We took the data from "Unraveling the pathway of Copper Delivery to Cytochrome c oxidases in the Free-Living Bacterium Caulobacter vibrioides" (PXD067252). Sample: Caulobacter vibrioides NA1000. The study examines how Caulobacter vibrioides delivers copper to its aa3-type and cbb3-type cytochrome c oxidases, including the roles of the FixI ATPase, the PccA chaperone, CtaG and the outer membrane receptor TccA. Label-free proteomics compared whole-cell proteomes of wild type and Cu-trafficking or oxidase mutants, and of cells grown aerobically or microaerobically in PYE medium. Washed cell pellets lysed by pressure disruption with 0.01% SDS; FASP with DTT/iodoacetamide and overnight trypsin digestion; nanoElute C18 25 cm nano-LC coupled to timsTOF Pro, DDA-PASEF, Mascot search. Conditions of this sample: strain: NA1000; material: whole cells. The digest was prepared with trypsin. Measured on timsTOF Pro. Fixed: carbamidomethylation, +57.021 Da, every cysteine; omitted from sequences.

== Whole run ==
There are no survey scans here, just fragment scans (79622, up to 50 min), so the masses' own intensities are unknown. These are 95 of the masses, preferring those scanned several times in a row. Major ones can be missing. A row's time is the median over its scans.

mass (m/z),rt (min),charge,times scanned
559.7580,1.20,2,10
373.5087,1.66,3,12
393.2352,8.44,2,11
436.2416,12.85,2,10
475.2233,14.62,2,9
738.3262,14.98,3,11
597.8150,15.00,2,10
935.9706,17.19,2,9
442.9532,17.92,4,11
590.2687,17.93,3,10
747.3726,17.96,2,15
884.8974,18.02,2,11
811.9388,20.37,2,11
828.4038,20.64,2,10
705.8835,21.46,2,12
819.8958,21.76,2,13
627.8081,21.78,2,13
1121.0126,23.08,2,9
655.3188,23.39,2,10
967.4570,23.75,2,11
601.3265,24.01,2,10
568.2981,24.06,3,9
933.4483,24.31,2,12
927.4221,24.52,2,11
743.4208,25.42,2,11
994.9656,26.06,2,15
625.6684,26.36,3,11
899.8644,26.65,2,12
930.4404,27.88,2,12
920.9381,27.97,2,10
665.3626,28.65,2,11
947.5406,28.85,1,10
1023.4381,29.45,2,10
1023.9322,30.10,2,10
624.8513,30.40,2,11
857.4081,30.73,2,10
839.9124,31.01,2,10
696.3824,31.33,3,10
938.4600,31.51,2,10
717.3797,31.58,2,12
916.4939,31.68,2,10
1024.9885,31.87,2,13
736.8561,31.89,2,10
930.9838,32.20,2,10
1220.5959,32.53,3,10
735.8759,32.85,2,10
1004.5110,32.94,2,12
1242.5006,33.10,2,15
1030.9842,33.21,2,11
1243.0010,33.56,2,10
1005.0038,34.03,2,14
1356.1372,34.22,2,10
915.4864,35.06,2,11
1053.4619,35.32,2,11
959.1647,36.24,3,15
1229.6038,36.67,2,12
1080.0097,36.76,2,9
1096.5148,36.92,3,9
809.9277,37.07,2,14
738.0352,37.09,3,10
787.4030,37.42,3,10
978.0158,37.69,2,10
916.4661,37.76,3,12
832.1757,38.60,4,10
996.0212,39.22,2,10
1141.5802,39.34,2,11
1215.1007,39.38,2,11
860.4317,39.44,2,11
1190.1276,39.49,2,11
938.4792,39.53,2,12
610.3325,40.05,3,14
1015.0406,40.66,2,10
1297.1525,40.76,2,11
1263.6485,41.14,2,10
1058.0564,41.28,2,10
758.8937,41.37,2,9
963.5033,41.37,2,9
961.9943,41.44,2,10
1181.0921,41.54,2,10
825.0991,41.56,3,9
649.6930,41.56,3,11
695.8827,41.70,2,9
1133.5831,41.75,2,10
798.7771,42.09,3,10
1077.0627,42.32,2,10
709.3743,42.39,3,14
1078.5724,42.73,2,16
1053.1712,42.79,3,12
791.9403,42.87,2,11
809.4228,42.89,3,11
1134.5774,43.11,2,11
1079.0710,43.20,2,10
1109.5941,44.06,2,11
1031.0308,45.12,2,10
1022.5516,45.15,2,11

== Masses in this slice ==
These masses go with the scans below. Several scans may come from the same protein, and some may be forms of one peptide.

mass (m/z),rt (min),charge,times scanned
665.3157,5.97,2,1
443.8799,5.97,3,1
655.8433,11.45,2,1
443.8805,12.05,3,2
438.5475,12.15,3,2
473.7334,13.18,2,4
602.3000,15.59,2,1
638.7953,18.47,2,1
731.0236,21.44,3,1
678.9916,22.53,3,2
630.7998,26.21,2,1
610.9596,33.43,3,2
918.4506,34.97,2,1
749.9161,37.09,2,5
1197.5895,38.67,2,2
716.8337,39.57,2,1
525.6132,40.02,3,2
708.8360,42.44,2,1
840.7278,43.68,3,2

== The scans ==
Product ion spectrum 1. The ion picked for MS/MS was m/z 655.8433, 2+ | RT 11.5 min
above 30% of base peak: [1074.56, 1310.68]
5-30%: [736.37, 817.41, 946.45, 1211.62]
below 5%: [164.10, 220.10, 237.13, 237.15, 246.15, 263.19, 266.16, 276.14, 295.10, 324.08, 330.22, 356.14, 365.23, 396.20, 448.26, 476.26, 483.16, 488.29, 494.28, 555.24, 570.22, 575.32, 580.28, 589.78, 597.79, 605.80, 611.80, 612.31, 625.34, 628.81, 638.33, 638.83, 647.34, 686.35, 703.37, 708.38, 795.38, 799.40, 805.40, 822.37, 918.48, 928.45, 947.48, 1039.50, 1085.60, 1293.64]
ID: VHKENQSLEAR, 0.99
From: diguanylate cyclase (dgcB, A0A0H3CAN8)
Fragment ions: 246.15 [y2 +AR] | 488.29 [y4 +LE] | 575.32 [y5 +S] | 703.37 [y6 +Q] | 817.41 [y7 +N] | 946.45 [y8 +E] | 1074.56 [y9 +K] | 1211.62 [y10 +H] | 237.13 [b2 +VH] | 365.23 [b3 +K] | 494.28 [b4 +E] | 736.37 [b6 +NQ] | 686.35 [y6-NH3] | 799.40 [y7-H2O] | 928.45 [y8-H2O] | 476.26 [b4-H2O] | 918.48 [b8-H2O] | 708.38 [a6] | 1310.68 [prec]

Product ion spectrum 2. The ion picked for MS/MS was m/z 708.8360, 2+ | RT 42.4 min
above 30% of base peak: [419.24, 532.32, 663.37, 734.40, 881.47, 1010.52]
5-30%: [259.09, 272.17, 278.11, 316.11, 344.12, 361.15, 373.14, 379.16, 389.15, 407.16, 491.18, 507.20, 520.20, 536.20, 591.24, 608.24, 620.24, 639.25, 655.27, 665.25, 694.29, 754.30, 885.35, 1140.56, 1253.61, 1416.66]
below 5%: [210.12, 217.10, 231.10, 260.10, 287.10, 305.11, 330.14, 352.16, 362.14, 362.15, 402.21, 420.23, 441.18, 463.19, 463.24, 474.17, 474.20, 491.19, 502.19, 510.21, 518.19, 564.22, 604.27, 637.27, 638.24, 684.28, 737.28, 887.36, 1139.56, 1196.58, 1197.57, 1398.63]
ID: YGGEEFAMIFPR, 0.99
From: diguanylate cyclase (dgcB, A0A0H3CAN8)
Fragment ions: 272.17 [y2 +PR] | 419.24 [y3 +F] | 532.32 [y4 +I] | 663.37 [y5 +M] | 734.40 [y6 +A] | 881.47 [y7 +F] | 1010.52 [y8 +E] | 1139.56 [y9 +E] | 1196.58 [y10 +G] | 1253.61 [y11 +G] | 278.11 [b3 +YGG] | 407.16 [b4 +E] | 536.20 [b5 +E] | 754.30 [b7 +FA] | 885.35 [b8 +M] | 402.21 [y3-NH3] | 260.10 [b3-H2O] | 389.15 [b4-H2O] | 518.19 [b5-H2O] | 665.25 [b6-H2O] | 379.16 [a4] | 1416.66 [prec] | 231.10 [internal-EE-CO] | 259.09 [internal-EE] | 316.11 [internal-GEE] | 373.14 [internal-GGEE] | 1197.57 [y10 isotope]

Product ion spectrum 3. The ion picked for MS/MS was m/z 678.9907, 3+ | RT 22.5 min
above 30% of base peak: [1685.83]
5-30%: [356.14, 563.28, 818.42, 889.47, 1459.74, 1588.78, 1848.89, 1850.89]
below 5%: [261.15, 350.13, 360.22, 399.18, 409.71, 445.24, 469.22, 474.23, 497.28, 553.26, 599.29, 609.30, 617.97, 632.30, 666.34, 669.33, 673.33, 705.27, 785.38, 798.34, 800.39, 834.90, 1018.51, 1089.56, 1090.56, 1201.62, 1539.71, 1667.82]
ID: GEYPEEIQAEAPSHHVNK, 0.99
From: Uncharacterized protein (CCNA_00111, A0A0H3C3T1)
Fragment ions: 261.15 [y2 +NK] | 360.22 [y3 +V] | 497.28 [y4 +H] | 818.42 [y7 +PSH] | 409.71 [y7++] | 889.47 [y8 +A] | 445.24 [y8++] | 1018.51 [y9 +E] | 1089.56 [y10 +A] | 609.30 [y11++ +Q] | 1459.74 [y13 +EI] | 1588.78 [y14 +E] | 1685.83 [y15 +P] | 1848.89 [y16 +Y] | 350.13 [b3 +GEY] | 705.27 [b6 +PEE] | 1667.82 [y15-H2O] | 834.90 [y15-NH3++] | 356.14 [internal-PEE]

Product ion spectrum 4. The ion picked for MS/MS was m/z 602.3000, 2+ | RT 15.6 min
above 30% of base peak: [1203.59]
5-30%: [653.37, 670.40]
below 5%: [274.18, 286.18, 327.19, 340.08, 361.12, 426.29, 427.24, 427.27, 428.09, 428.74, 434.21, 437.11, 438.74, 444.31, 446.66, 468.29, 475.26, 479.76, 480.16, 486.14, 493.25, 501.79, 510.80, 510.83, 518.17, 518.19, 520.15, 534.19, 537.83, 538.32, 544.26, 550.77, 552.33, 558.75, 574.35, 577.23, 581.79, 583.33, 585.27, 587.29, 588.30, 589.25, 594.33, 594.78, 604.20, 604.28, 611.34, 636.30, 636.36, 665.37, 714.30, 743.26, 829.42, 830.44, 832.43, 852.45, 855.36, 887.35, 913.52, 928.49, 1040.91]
ID: SMNSNPELRR, 0.60; alternatively something else, 0.40
From: Uncharacterized protein (CCNA_00111, A0A0H3C3T1), if the peptide is right
Fragment ions: 444.31 [y3 +LRR] | 670.40 [y5 +PE] | 534.19 [b5] | 427.27 [y3-NH3] | 653.37 [y5-NH3] | 327.19 [y5-NH3++] | 427.24 [y7-H2O++] | 743.26 [b7-NH3] | 855.36 [b8-H2O] | 1203.59 [prec]

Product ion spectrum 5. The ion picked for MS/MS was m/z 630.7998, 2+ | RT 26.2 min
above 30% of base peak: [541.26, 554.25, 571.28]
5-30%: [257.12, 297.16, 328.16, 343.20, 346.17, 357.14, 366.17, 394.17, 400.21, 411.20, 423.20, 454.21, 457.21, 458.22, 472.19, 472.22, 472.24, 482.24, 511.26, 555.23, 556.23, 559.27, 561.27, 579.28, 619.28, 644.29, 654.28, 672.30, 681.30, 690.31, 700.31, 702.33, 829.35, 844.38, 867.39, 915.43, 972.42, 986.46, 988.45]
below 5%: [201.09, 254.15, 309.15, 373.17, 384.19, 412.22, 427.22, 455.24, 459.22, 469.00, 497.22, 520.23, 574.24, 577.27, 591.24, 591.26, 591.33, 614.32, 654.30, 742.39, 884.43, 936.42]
ID: VTAAESMPGAANAA, 0.99
From: diguanylate cyclase (dgcB, A0A0H3CAN8)
Fragment ions: 346.17 [y4] | 571.28 [y7 +PGA] | 702.33 [y8 +M] | 343.20 [b4] | 472.24 [b5 +E] | 559.27 [b6 +S] | 690.31 [b7 +M] | 844.38 [b9 +PG] | 915.43 [b10 +A] | 986.46 [b11 +A] | 328.16 [y4-H2O] | 554.25 [y7-NH3] | 972.42 [y11-NH3] | 254.15 [b3-H2O] | 541.26 [b6-H2O] | 672.30 [b7-H2O] | 201.09 [internal-AE] | 297.16 [internal-PGAA] | 373.17 [internal-TAAE] | 411.20 [internal-PGAAN] | 482.24 [internal-PGAANA]

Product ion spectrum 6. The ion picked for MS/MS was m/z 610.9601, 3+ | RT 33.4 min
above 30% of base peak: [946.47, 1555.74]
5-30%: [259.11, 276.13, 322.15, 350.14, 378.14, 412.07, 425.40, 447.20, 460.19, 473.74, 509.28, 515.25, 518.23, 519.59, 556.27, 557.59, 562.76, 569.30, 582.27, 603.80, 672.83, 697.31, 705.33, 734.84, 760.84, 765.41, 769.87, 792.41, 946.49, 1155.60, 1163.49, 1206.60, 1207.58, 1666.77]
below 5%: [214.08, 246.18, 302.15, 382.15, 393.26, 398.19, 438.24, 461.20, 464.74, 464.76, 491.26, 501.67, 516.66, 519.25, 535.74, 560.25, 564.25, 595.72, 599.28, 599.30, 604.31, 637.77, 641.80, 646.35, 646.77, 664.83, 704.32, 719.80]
ID: FQPDHPYPGFHDFVK, 0.90
From: Uncharacterized protein (CCNA_00111, A0A0H3C3T1)
Fragment ions: 246.18 [y2 +VK] | 393.26 [y3 +F] | 792.41 [y6 +FHD] | 946.47 [y8 +PG] | 473.74 [y8++] | 1206.60 [y10 +PY] | 603.80 [y10++] | 1555.74 [y13 +PDH] | 519.25 [y13+++] | 276.13 [b2 +FQ] | 719.80 [b12++] | 491.26 [y4-NH3] | 464.74 [y8-H2O++] | 769.87 [y13-NH3++] | 259.11 [b2-NH3] | 704.32 [b6-H2O] | 1666.77 [b14-H2O] | 302.15 [internal-PGF] | 447.20 [internal-PDHP]

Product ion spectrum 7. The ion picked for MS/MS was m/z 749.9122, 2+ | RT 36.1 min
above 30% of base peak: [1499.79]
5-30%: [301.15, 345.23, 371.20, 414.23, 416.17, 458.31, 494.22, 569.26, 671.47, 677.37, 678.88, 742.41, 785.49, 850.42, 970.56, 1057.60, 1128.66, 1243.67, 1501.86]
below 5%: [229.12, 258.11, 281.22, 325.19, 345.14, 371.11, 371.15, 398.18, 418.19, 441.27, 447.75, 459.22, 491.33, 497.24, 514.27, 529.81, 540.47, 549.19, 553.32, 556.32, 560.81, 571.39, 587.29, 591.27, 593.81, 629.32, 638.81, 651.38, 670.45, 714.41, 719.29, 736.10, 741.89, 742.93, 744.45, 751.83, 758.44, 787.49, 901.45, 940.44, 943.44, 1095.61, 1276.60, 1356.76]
ID: AAIDASGQDVILVAR, 0.99
From: PEP phosphonomutase related enzyme (CCNA_01980, A0A0H3CAU0)
Fragment ions: 345.23 [y3 +VAR] | 458.31 [y4 +L] | 571.39 [y5 +I] | 670.45 [y6 +V] | 785.49 [y7 +D] | 970.56 [y9 +GQ] | 1057.60 [y10 +S] | 1128.66 [y11 +A] | 1243.67 [y12 +D] | 1356.76 [y13 +I] | 678.88 [y13++] | 714.41 [y14++ +A] | 371.20 [b4] | 441.27 [y4-NH3] | 556.32 [y11-NH3++]

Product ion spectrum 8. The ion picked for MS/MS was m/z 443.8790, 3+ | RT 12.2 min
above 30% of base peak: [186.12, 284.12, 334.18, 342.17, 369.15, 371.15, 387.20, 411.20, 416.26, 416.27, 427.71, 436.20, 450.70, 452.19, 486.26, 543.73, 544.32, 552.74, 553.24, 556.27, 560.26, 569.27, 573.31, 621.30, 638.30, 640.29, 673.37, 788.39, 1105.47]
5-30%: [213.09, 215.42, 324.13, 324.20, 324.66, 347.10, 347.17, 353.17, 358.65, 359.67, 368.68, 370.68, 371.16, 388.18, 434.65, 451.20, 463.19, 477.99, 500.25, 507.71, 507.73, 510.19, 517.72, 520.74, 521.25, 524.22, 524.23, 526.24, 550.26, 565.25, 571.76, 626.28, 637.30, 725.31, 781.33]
ID: KPGESGHSVM(+15.99)ER, 0.90
From: diguanylate cyclase (dgcB, A0A0H3CAN8)
Fragment ions: 451.20 [y3 +M(+15.99)ER] | 550.26 [y4 +V] | 637.30 [y5 +S] | 524.23 [y9++] | 552.74 [y10++ +G] | 556.27 [b6] | 347.17 [b7++ +H] | 387.20 [y3-CH4SO] | 450.70 [y8-H2O++] | 520.74 [y10-CH4SO++] | 543.73 [y10-H2O++] | 553.24 [y10++ isotope]

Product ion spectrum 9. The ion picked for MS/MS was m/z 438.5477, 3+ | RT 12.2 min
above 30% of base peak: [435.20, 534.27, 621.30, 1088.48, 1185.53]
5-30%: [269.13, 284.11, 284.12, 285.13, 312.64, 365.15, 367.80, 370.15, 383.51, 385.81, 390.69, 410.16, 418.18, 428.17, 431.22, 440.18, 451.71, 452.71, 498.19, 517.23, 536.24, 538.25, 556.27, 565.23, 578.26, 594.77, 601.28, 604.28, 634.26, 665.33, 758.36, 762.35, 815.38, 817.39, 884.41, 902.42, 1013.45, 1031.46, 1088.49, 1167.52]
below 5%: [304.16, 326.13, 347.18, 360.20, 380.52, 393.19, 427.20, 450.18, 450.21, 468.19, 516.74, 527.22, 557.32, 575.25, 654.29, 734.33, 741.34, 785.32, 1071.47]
Relative to scan 8, the neutral mass is about 15.99 Da lighter. The peaks in common include scan 8's b6. Moved by the same mass: that scan's y3 to 435.20, y4 to 534.27, y5 to 621.30.
ID: KPGESGHSVMER, 0.99
From: diguanylate cyclase (dgcB, A0A0H3CAN8)
Fragment ions: 304.16 [y2 +ER] | 435.20 [y3 +M] | 534.27 [y4 +V] | 621.30 [y5 +S] | 758.36 [y6 +H] | 815.38 [y7 +G] | 902.42 [y8 +S] | 451.71 [y8++] | 1031.46 [y9 +E] | 1088.48 [y10 +G] | 1185.53 [y11 +P] | 556.27 [b6] | 390.69 [b8++ +HS] | 418.18 [y3-NH3] | 604.28 [y5-NH3] | 884.41 [y8-H2O] | 1013.45 [y9-H2O] | 1167.52 [y11-H2O] | 762.35 [b8-H2O] | 284.12 [internal-PGE] | 428.17 [internal-PGESG] | 565.23 [internal-PGESGH]

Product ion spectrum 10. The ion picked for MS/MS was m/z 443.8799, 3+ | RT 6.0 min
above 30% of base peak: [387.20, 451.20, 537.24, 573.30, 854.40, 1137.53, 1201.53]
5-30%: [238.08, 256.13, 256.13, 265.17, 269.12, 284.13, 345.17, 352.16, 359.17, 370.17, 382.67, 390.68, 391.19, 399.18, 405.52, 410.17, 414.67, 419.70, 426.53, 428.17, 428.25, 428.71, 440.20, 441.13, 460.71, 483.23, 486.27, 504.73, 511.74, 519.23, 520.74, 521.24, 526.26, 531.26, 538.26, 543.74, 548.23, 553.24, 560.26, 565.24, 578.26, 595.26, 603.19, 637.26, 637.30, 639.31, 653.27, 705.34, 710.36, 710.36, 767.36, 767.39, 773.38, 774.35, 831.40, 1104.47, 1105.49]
Against scan 9, the neutral mass is about 16.00 Da heavier. Recurring here: that scan's b8++. Moved by the same mass: scan 9's y3 to 451.20, y5 to 637.30, y6 to 774.35, y10 to 1104.47, y11 to 1201.53.
ID: KPGESGHSVM(+15.99)ER, 0.99
From: diguanylate cyclase (dgcB, A0A0H3CAN8)
Fragment ions: 451.20 [y3 +M(+15.99)ER] | 637.30 [y5 +SV] | 774.35 [y6 +H] | 1104.47 [y10] | 1201.53 [y11 +P] | 390.68 [b8++] | 578.26 [b11++ +VM(+15.99)E] | 387.20 [y3-CH4SO] | 486.27 [y4-CH4SO] | 573.30 [y5-CH4SO] | 710.36 [y6-CH4SO] | 543.74 [y10-H2O++] | 1137.53 [y11-CH4SO] | 538.26 [b6-H2O] | 504.73 [b10-H2O++] | 428.17 [internal-PGESG] | 565.24 [internal-PGESGH]

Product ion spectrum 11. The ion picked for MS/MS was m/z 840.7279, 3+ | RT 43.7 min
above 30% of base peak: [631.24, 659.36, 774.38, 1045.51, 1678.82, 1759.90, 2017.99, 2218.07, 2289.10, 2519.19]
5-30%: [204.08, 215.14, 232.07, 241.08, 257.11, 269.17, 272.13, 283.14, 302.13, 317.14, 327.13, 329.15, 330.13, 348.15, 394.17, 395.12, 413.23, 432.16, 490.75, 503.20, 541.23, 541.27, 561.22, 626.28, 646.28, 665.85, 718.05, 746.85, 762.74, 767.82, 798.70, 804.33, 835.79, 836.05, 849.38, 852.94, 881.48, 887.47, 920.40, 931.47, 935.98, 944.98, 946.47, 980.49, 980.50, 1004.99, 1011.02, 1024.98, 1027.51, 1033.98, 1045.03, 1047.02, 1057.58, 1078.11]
ID: ACAEAEEGGTTICLAVLDIDHFK, 0.99
From: diguanylate cyclase (dgcB, A0A0H3CAN8)
Fragment ions: 659.36 [y5] | 774.38 [y6 +D] | 887.47 [y7 +L] | 1057.58 [y9 +AV] | 665.85 [y11++ +CL] | 1759.90 [y16] | 944.98 [y17++ +E] | 2017.99 [y18 +E] | 1045.03 [y19++ +A] | 2218.07 [y20 +E] | 2289.10 [y21 +A] | 432.16 [b4] | 503.20 [b5 +A] | 935.98 [y17-H2O++] | 204.08 [a2] | 330.13 [internal-EAE]

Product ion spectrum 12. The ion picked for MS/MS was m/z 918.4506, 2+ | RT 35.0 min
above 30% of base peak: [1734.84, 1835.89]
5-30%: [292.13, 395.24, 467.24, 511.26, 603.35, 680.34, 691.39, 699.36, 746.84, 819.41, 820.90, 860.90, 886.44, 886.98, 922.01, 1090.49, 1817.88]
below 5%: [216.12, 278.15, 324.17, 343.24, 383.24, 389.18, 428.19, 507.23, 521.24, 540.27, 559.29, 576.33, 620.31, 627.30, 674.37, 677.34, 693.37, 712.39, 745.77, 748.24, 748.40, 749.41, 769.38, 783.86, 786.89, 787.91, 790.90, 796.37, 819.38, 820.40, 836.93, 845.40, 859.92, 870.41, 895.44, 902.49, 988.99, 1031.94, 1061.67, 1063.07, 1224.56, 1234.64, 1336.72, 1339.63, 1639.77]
ID: TPPGWSLMAM(+15.99)GPPNHVK, 0.90; alternatively TPPGWSLM(+15.99)AMGPPNHVK, 0.10
Localization is not certain.
From: Uncharacterized protein (CCNA_00111, A0A0H3C3T1)
Fragment ions (top candidate): 383.24 [y3 +HVK] | 691.39 [y6 +PPN] | 748.40 [y7 +G] | 895.44 [y8 +M(+15.99)] | 819.41 [y15++] | 1734.84 [y16 +P] | 870.41 [b8] | 1339.63 [b13] | 845.40 [b16++ +NHV] | 674.37 [y6-NH3] | 278.15 [b3-H2O] | 521.24 [b5-H2O] | 1224.56 [b12-H2O] | 1835.89 [prec]

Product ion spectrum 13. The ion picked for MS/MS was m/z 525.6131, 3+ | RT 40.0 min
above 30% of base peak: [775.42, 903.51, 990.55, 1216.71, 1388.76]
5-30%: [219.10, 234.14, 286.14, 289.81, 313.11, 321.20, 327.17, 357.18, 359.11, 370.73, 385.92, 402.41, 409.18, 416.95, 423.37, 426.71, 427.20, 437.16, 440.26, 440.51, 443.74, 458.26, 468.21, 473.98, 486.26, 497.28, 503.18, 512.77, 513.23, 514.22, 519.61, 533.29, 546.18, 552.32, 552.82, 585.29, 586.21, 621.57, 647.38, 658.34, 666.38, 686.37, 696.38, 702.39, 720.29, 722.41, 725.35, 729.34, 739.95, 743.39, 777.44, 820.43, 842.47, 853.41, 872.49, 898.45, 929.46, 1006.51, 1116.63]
ID: DAGDILSKELEAVSK, 0.50; alternatively DAGDLLSKELEAVSK, 0.50
Leucine and isoleucine cannot be told apart here.
From: diguanylate cyclase (dgcB, A0A0H3CAN8)
Fragment ions (top candidate): 234.14 [y2 +SK] | 533.29 [y5 +EAV] | 775.42 [y7 +EL] | 903.51 [y8 +K] | 990.55 [y9 +S] | 552.32 [y10++ +L] | 1216.71 [y11 +I] | 666.38 [y12++ +D] | 1388.76 [y13 +G] | 359.11 [b4] | 585.29 [b6 +IL] | 929.46 [b9 +SKE] | 443.74 [y8-NH3++] | 686.37 [y13-NH3++] | 512.77 [b10-H2O++] | 519.61 [prec-H2O+++] | 458.26 [internal-LSKE]

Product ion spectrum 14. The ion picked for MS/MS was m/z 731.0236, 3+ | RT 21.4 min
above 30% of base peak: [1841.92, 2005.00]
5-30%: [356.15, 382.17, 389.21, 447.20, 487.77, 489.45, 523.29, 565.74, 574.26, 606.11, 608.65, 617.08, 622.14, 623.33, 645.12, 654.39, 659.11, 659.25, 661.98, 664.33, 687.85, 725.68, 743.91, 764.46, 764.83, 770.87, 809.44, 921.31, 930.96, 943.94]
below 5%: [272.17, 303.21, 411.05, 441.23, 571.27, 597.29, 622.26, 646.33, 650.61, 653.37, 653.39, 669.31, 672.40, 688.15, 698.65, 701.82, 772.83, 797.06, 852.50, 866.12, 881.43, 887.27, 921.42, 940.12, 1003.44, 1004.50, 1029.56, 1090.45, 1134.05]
Against scan 3, this peptide measures about 156.10 Da heavier. Shifted by that mass, divided by the ion's charge: scan 3's y4 to 653.39 (y5 here), y7++ to 487.77 (y8++ here), y8++ to 523.29 (y9++ here), y15 to 1841.92 (y16 here), y16 to 2005.00 (y17 here).
ID: GEYPEEIQAEAPSHHVNKR, 0.99
From: Uncharacterized protein (CCNA_00111, A0A0H3C3T1)
Fragment ions: 303.21 [y2 +KR] | 653.39 [y5 +HVN] | 487.77 [y8++ +PSH] | 523.29 [y9++ +A] | 623.33 [y11++ +AE] | 743.91 [y13++ +IQ] | 1841.92 [y16 +PEE] | 2005.00 [y17 +Y] | 447.20 [b4] | 356.15 [internal-PEE] | 597.29 [internal-PEEIQ]

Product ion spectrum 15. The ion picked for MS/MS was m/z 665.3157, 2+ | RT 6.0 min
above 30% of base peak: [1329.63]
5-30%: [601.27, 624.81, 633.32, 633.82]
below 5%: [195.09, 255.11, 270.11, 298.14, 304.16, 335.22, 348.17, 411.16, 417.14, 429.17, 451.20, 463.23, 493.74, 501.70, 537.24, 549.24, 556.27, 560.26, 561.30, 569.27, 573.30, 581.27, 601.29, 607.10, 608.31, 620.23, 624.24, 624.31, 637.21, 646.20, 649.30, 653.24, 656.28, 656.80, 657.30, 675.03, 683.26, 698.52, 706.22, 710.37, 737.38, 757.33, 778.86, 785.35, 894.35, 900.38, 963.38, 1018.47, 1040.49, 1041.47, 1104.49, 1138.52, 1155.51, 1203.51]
Relative to scan 9, this peptide measures about 16.00 Da heavier. Shared peaks include scan 9's b6 and y2. Moved by the same mass: that scan's y3 to 451.20.
ID: KPGESGHSVM(+15.99)ER, 0.90
From: diguanylate cyclase (dgcB, A0A0H3CAN8)
Fragment ions: 304.16 [y2 +ER] | 451.20 [y3 +M(+15.99)] | 601.27 [y11++] | 556.27 [b6] | 1155.51 [b11] | 573.30 [y5-CH4SO] | 757.33 [y6-NH3] | 656.80 [prec-NH3++] | 1329.63 [prec] | 657.30 [prec-NH3++ isotope]

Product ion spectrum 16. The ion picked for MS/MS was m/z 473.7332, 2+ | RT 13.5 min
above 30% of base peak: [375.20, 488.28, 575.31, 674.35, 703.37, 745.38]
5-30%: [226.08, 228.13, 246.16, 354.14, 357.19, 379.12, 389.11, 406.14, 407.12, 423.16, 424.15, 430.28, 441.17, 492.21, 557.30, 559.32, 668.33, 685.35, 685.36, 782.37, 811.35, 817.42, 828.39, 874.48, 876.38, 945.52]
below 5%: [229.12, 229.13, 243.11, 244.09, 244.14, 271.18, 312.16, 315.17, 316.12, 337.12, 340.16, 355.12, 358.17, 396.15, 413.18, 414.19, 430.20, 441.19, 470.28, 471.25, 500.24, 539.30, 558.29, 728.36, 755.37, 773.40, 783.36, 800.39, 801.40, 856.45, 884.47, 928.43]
Against scan 1, this peptide measures about 364.22 Da lighter. Recurring here: scan 1's y2, y4, y5, y6 and y7.
ID: ENQSLEAR, 0.99
From: diguanylate cyclase (dgcB, A0A0H3CAN8)
Fragment ions: 246.16 [y2 +AR] | 375.20 [y3 +E] | 488.28 [y4 +L] | 575.31 [y5 +S] | 703.37 [y6 +Q] | 817.42 [y7 +N] | 244.09 [b2 +EN] | 229.13 [y2-NH3] | 357.19 [y3-H2O] | 358.17 [y3-NH3] | 470.28 [y4-H2O] | 471.25 [y4-NH3] | 557.30 [y5-H2O] | 558.29 [y5-NH3] | 685.36 [y6-H2O] | 800.39 [y7-NH3] | 226.08 [b2-H2O] | 354.14 [b3-H2O] | 355.12 [b3-NH3] | 441.17 [b4-H2O] | 243.11 [internal-NQ]
Another precursor seems to contribute: AKADELAAR/2 at m/z 472.76, with 271.18 [b3] | 430.28 [y4] | 559.32 [y5] | 674.35 [y6] | 745.38 [y7]

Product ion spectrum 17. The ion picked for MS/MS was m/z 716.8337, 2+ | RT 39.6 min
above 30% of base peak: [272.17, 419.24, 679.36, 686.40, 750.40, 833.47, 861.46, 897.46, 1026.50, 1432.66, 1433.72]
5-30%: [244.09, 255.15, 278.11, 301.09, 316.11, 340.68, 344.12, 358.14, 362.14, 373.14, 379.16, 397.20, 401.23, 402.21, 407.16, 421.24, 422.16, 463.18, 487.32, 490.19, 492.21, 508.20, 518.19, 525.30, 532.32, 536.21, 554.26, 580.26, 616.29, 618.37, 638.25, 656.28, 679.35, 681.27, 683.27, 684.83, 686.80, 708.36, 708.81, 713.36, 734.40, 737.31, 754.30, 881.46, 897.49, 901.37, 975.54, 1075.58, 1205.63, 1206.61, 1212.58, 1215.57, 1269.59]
Relative to scan 2, the neutral mass is about 16.00 Da heavier. The peaks in common include scan 2's b3, b4, b7, y2, y3 and y4. Shifted by that mass: scan 2's y5 to 679.36, y6 to 750.40, y7 to 897.46, y8 to 1026.50, y10 to 1212.58.
ID: YGGEEFAM(+15.99)IFPR, 0.99
From: diguanylate cyclase (dgcB, A0A0H3CAN8)
Fragment ions: 272.17 [y2 +PR] | 419.24 [y3 +F] | 532.32 [y4 +I] | 679.36 [y5 +M(+15.99)] | 750.40 [y6 +A] | 897.46 [y7 +F] | 1026.50 [y8 +E] | 1212.58 [y10 +GE] | 1269.59 [y11 +G] | 278.11 [b3 +YGG] | 407.16 [b4 +E] | 683.27 [b6 +EF] | 754.30 [b7 +A] | 255.15 [y2-NH3] | 401.23 [y3-H2O] | 402.21 [y3-NH3] | 686.40 [y6-CH4SO] | 833.47 [y7-CH4SO] | 518.19 [b5-H2O] | 684.83 [prec-CH4SO++] | 1432.66 [prec] | 244.09 [internal-GGE] | 463.18 [internal-GEEF]

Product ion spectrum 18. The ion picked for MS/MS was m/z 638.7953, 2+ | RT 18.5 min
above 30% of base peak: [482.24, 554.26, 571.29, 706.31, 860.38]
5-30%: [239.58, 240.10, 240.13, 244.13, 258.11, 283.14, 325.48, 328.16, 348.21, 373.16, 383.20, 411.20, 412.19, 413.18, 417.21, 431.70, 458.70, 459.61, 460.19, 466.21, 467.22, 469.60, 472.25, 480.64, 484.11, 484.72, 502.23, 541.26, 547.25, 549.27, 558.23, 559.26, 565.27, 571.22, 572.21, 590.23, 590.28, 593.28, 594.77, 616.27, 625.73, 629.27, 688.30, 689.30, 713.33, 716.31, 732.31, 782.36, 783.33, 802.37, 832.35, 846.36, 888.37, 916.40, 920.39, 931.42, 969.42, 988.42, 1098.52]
Compared with scan 5, this peptide measures about 15.99 Da heavier. Recurring here: scan 5's y7. Shifted by that mass: that scan's b7 to 706.31, b9 to 860.38, b10 to 931.42.
ID: VTAAESM(+15.99)PGAANAA, 0.90
From: diguanylate cyclase (dgcB, A0A0H3CAN8)
Fragment ions: 417.21 [y5] | 571.29 [y7 +PG] | 706.31 [b7] | 860.38 [b9 +PG] | 931.42 [b10 +A] | 258.11 [y3-NH3] | 554.26 [y7-NH3] | 541.26 [b6-H2O] | 688.30 [b7-H2O] | 373.16 [internal-M(+15.99)PGA] | 411.20 [internal-PGAAN] | 482.24 [internal-PGAANA]

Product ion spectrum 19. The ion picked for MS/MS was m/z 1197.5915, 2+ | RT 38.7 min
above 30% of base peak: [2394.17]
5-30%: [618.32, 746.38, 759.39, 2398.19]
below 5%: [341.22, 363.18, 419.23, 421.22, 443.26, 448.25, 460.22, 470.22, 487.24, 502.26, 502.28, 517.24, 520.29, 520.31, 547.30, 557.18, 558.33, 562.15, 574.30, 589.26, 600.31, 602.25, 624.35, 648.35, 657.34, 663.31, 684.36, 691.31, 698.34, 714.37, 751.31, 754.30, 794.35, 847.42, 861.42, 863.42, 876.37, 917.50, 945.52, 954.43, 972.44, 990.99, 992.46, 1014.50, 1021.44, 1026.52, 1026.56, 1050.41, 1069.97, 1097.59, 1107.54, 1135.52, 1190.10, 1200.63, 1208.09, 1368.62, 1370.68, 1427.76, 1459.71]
ID: LGAYAAAGADCLYAPAVSDPAEIK, 0.90
From: PEP phosphonomutase related enzyme (CCNA_01980, A0A0H3CAU0)
Fragment ions: 759.39 [y7] | 1026.56 [y10 +PAV] | 1097.59 [y11 +A] | 547.30 [b6] | 618.32 [b7 +A] | 746.38 [b9 +GA] | 861.42 [b10 +D] | 1021.44 [b11 +C] | 1368.62 [b14 +LYA] | 443.26 [y4-NH3] | 600.31 [b7-H2O] | 657.34 [b8-H2O] | 2394.17 [prec]

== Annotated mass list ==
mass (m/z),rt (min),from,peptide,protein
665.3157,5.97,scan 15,KPGESGHSVM(+15.99)ER,dgcB
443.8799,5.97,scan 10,KPGESGHSVM(+15.99)ER,dgcB
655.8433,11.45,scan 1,VHKENQSLEAR,dgcB
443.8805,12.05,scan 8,KPGESGHSVM(+15.99)ER,dgcB
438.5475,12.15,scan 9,KPGESGHSVMER,dgcB
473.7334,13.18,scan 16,ENQSLEAR,dgcB
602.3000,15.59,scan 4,SMNSNPELRR (uncertain),"Uncharacterized protein (A0A0H3C3T1), if the peptide is right"
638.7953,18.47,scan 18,VTAAESM(+15.99)PGAANAA,dgcB
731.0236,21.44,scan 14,GEYPEEIQAEAPSHHVNKR,Uncharacterized protein (A0A0H3C3T1)
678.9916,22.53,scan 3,GEYPEEIQAEAPSHHVNK,Uncharacterized protein (A0A0H3C3T1)
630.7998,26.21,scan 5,VTAAESMPGAANAA,dgcB
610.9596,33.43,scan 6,FQPDHPYPGFHDFVK,Uncharacterized protein (A0A0H3C3T1)
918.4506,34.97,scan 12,TPPGWSLMAM(+15.99)GPPNHVK (site uncertain),Uncharacterized protein (A0A0H3C3T1)
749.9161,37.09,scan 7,AAIDASGQDVILVAR,PEP phosphonomutase related enzyme (A0A0H3CAU0)
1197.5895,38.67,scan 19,LGAYAAAGADCLYAPAVSDPAEIK,PEP phosphonomutase related enzyme (A0A0H3CAU0)
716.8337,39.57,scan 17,YGGEEFAM(+15.99)IFPR,dgcB
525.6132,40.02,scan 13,DAGDILSKELEAVSK (I or L uncertain),dgcB
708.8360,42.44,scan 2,YGGEEFAMIFPR,dgcB
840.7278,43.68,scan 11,ACAEAEEGGTTICLAVLDIDHFK,dgcB

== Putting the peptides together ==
- Scans 1, 2, 5, 8, 9, 10, 11, 13, 15, 16, 17 and 18: 7 peptides of diguanylate cyclase (dgcB, A0A0H3CAN8). These scans cover residues 88-102, 148-158, 201-223, 258-269, 313-324 and 340-353 of its 353 residues.
- Scans 3, 6, 12 and 14: 4 peptides of Uncharacterized protein (CCNA_00111, A0A0H3C3T1). These scans cover residues 70-84, 102-118 and 221-239 of its 248 residues. Scan 4 may belong here too.
- Scans 7 and 19: 2 peptides of PEP phosphonomutase related enzyme (CCNA_01980, A0A0H3CAU0). These scans cover residues 136-150 and 168-191 of its 255 residues.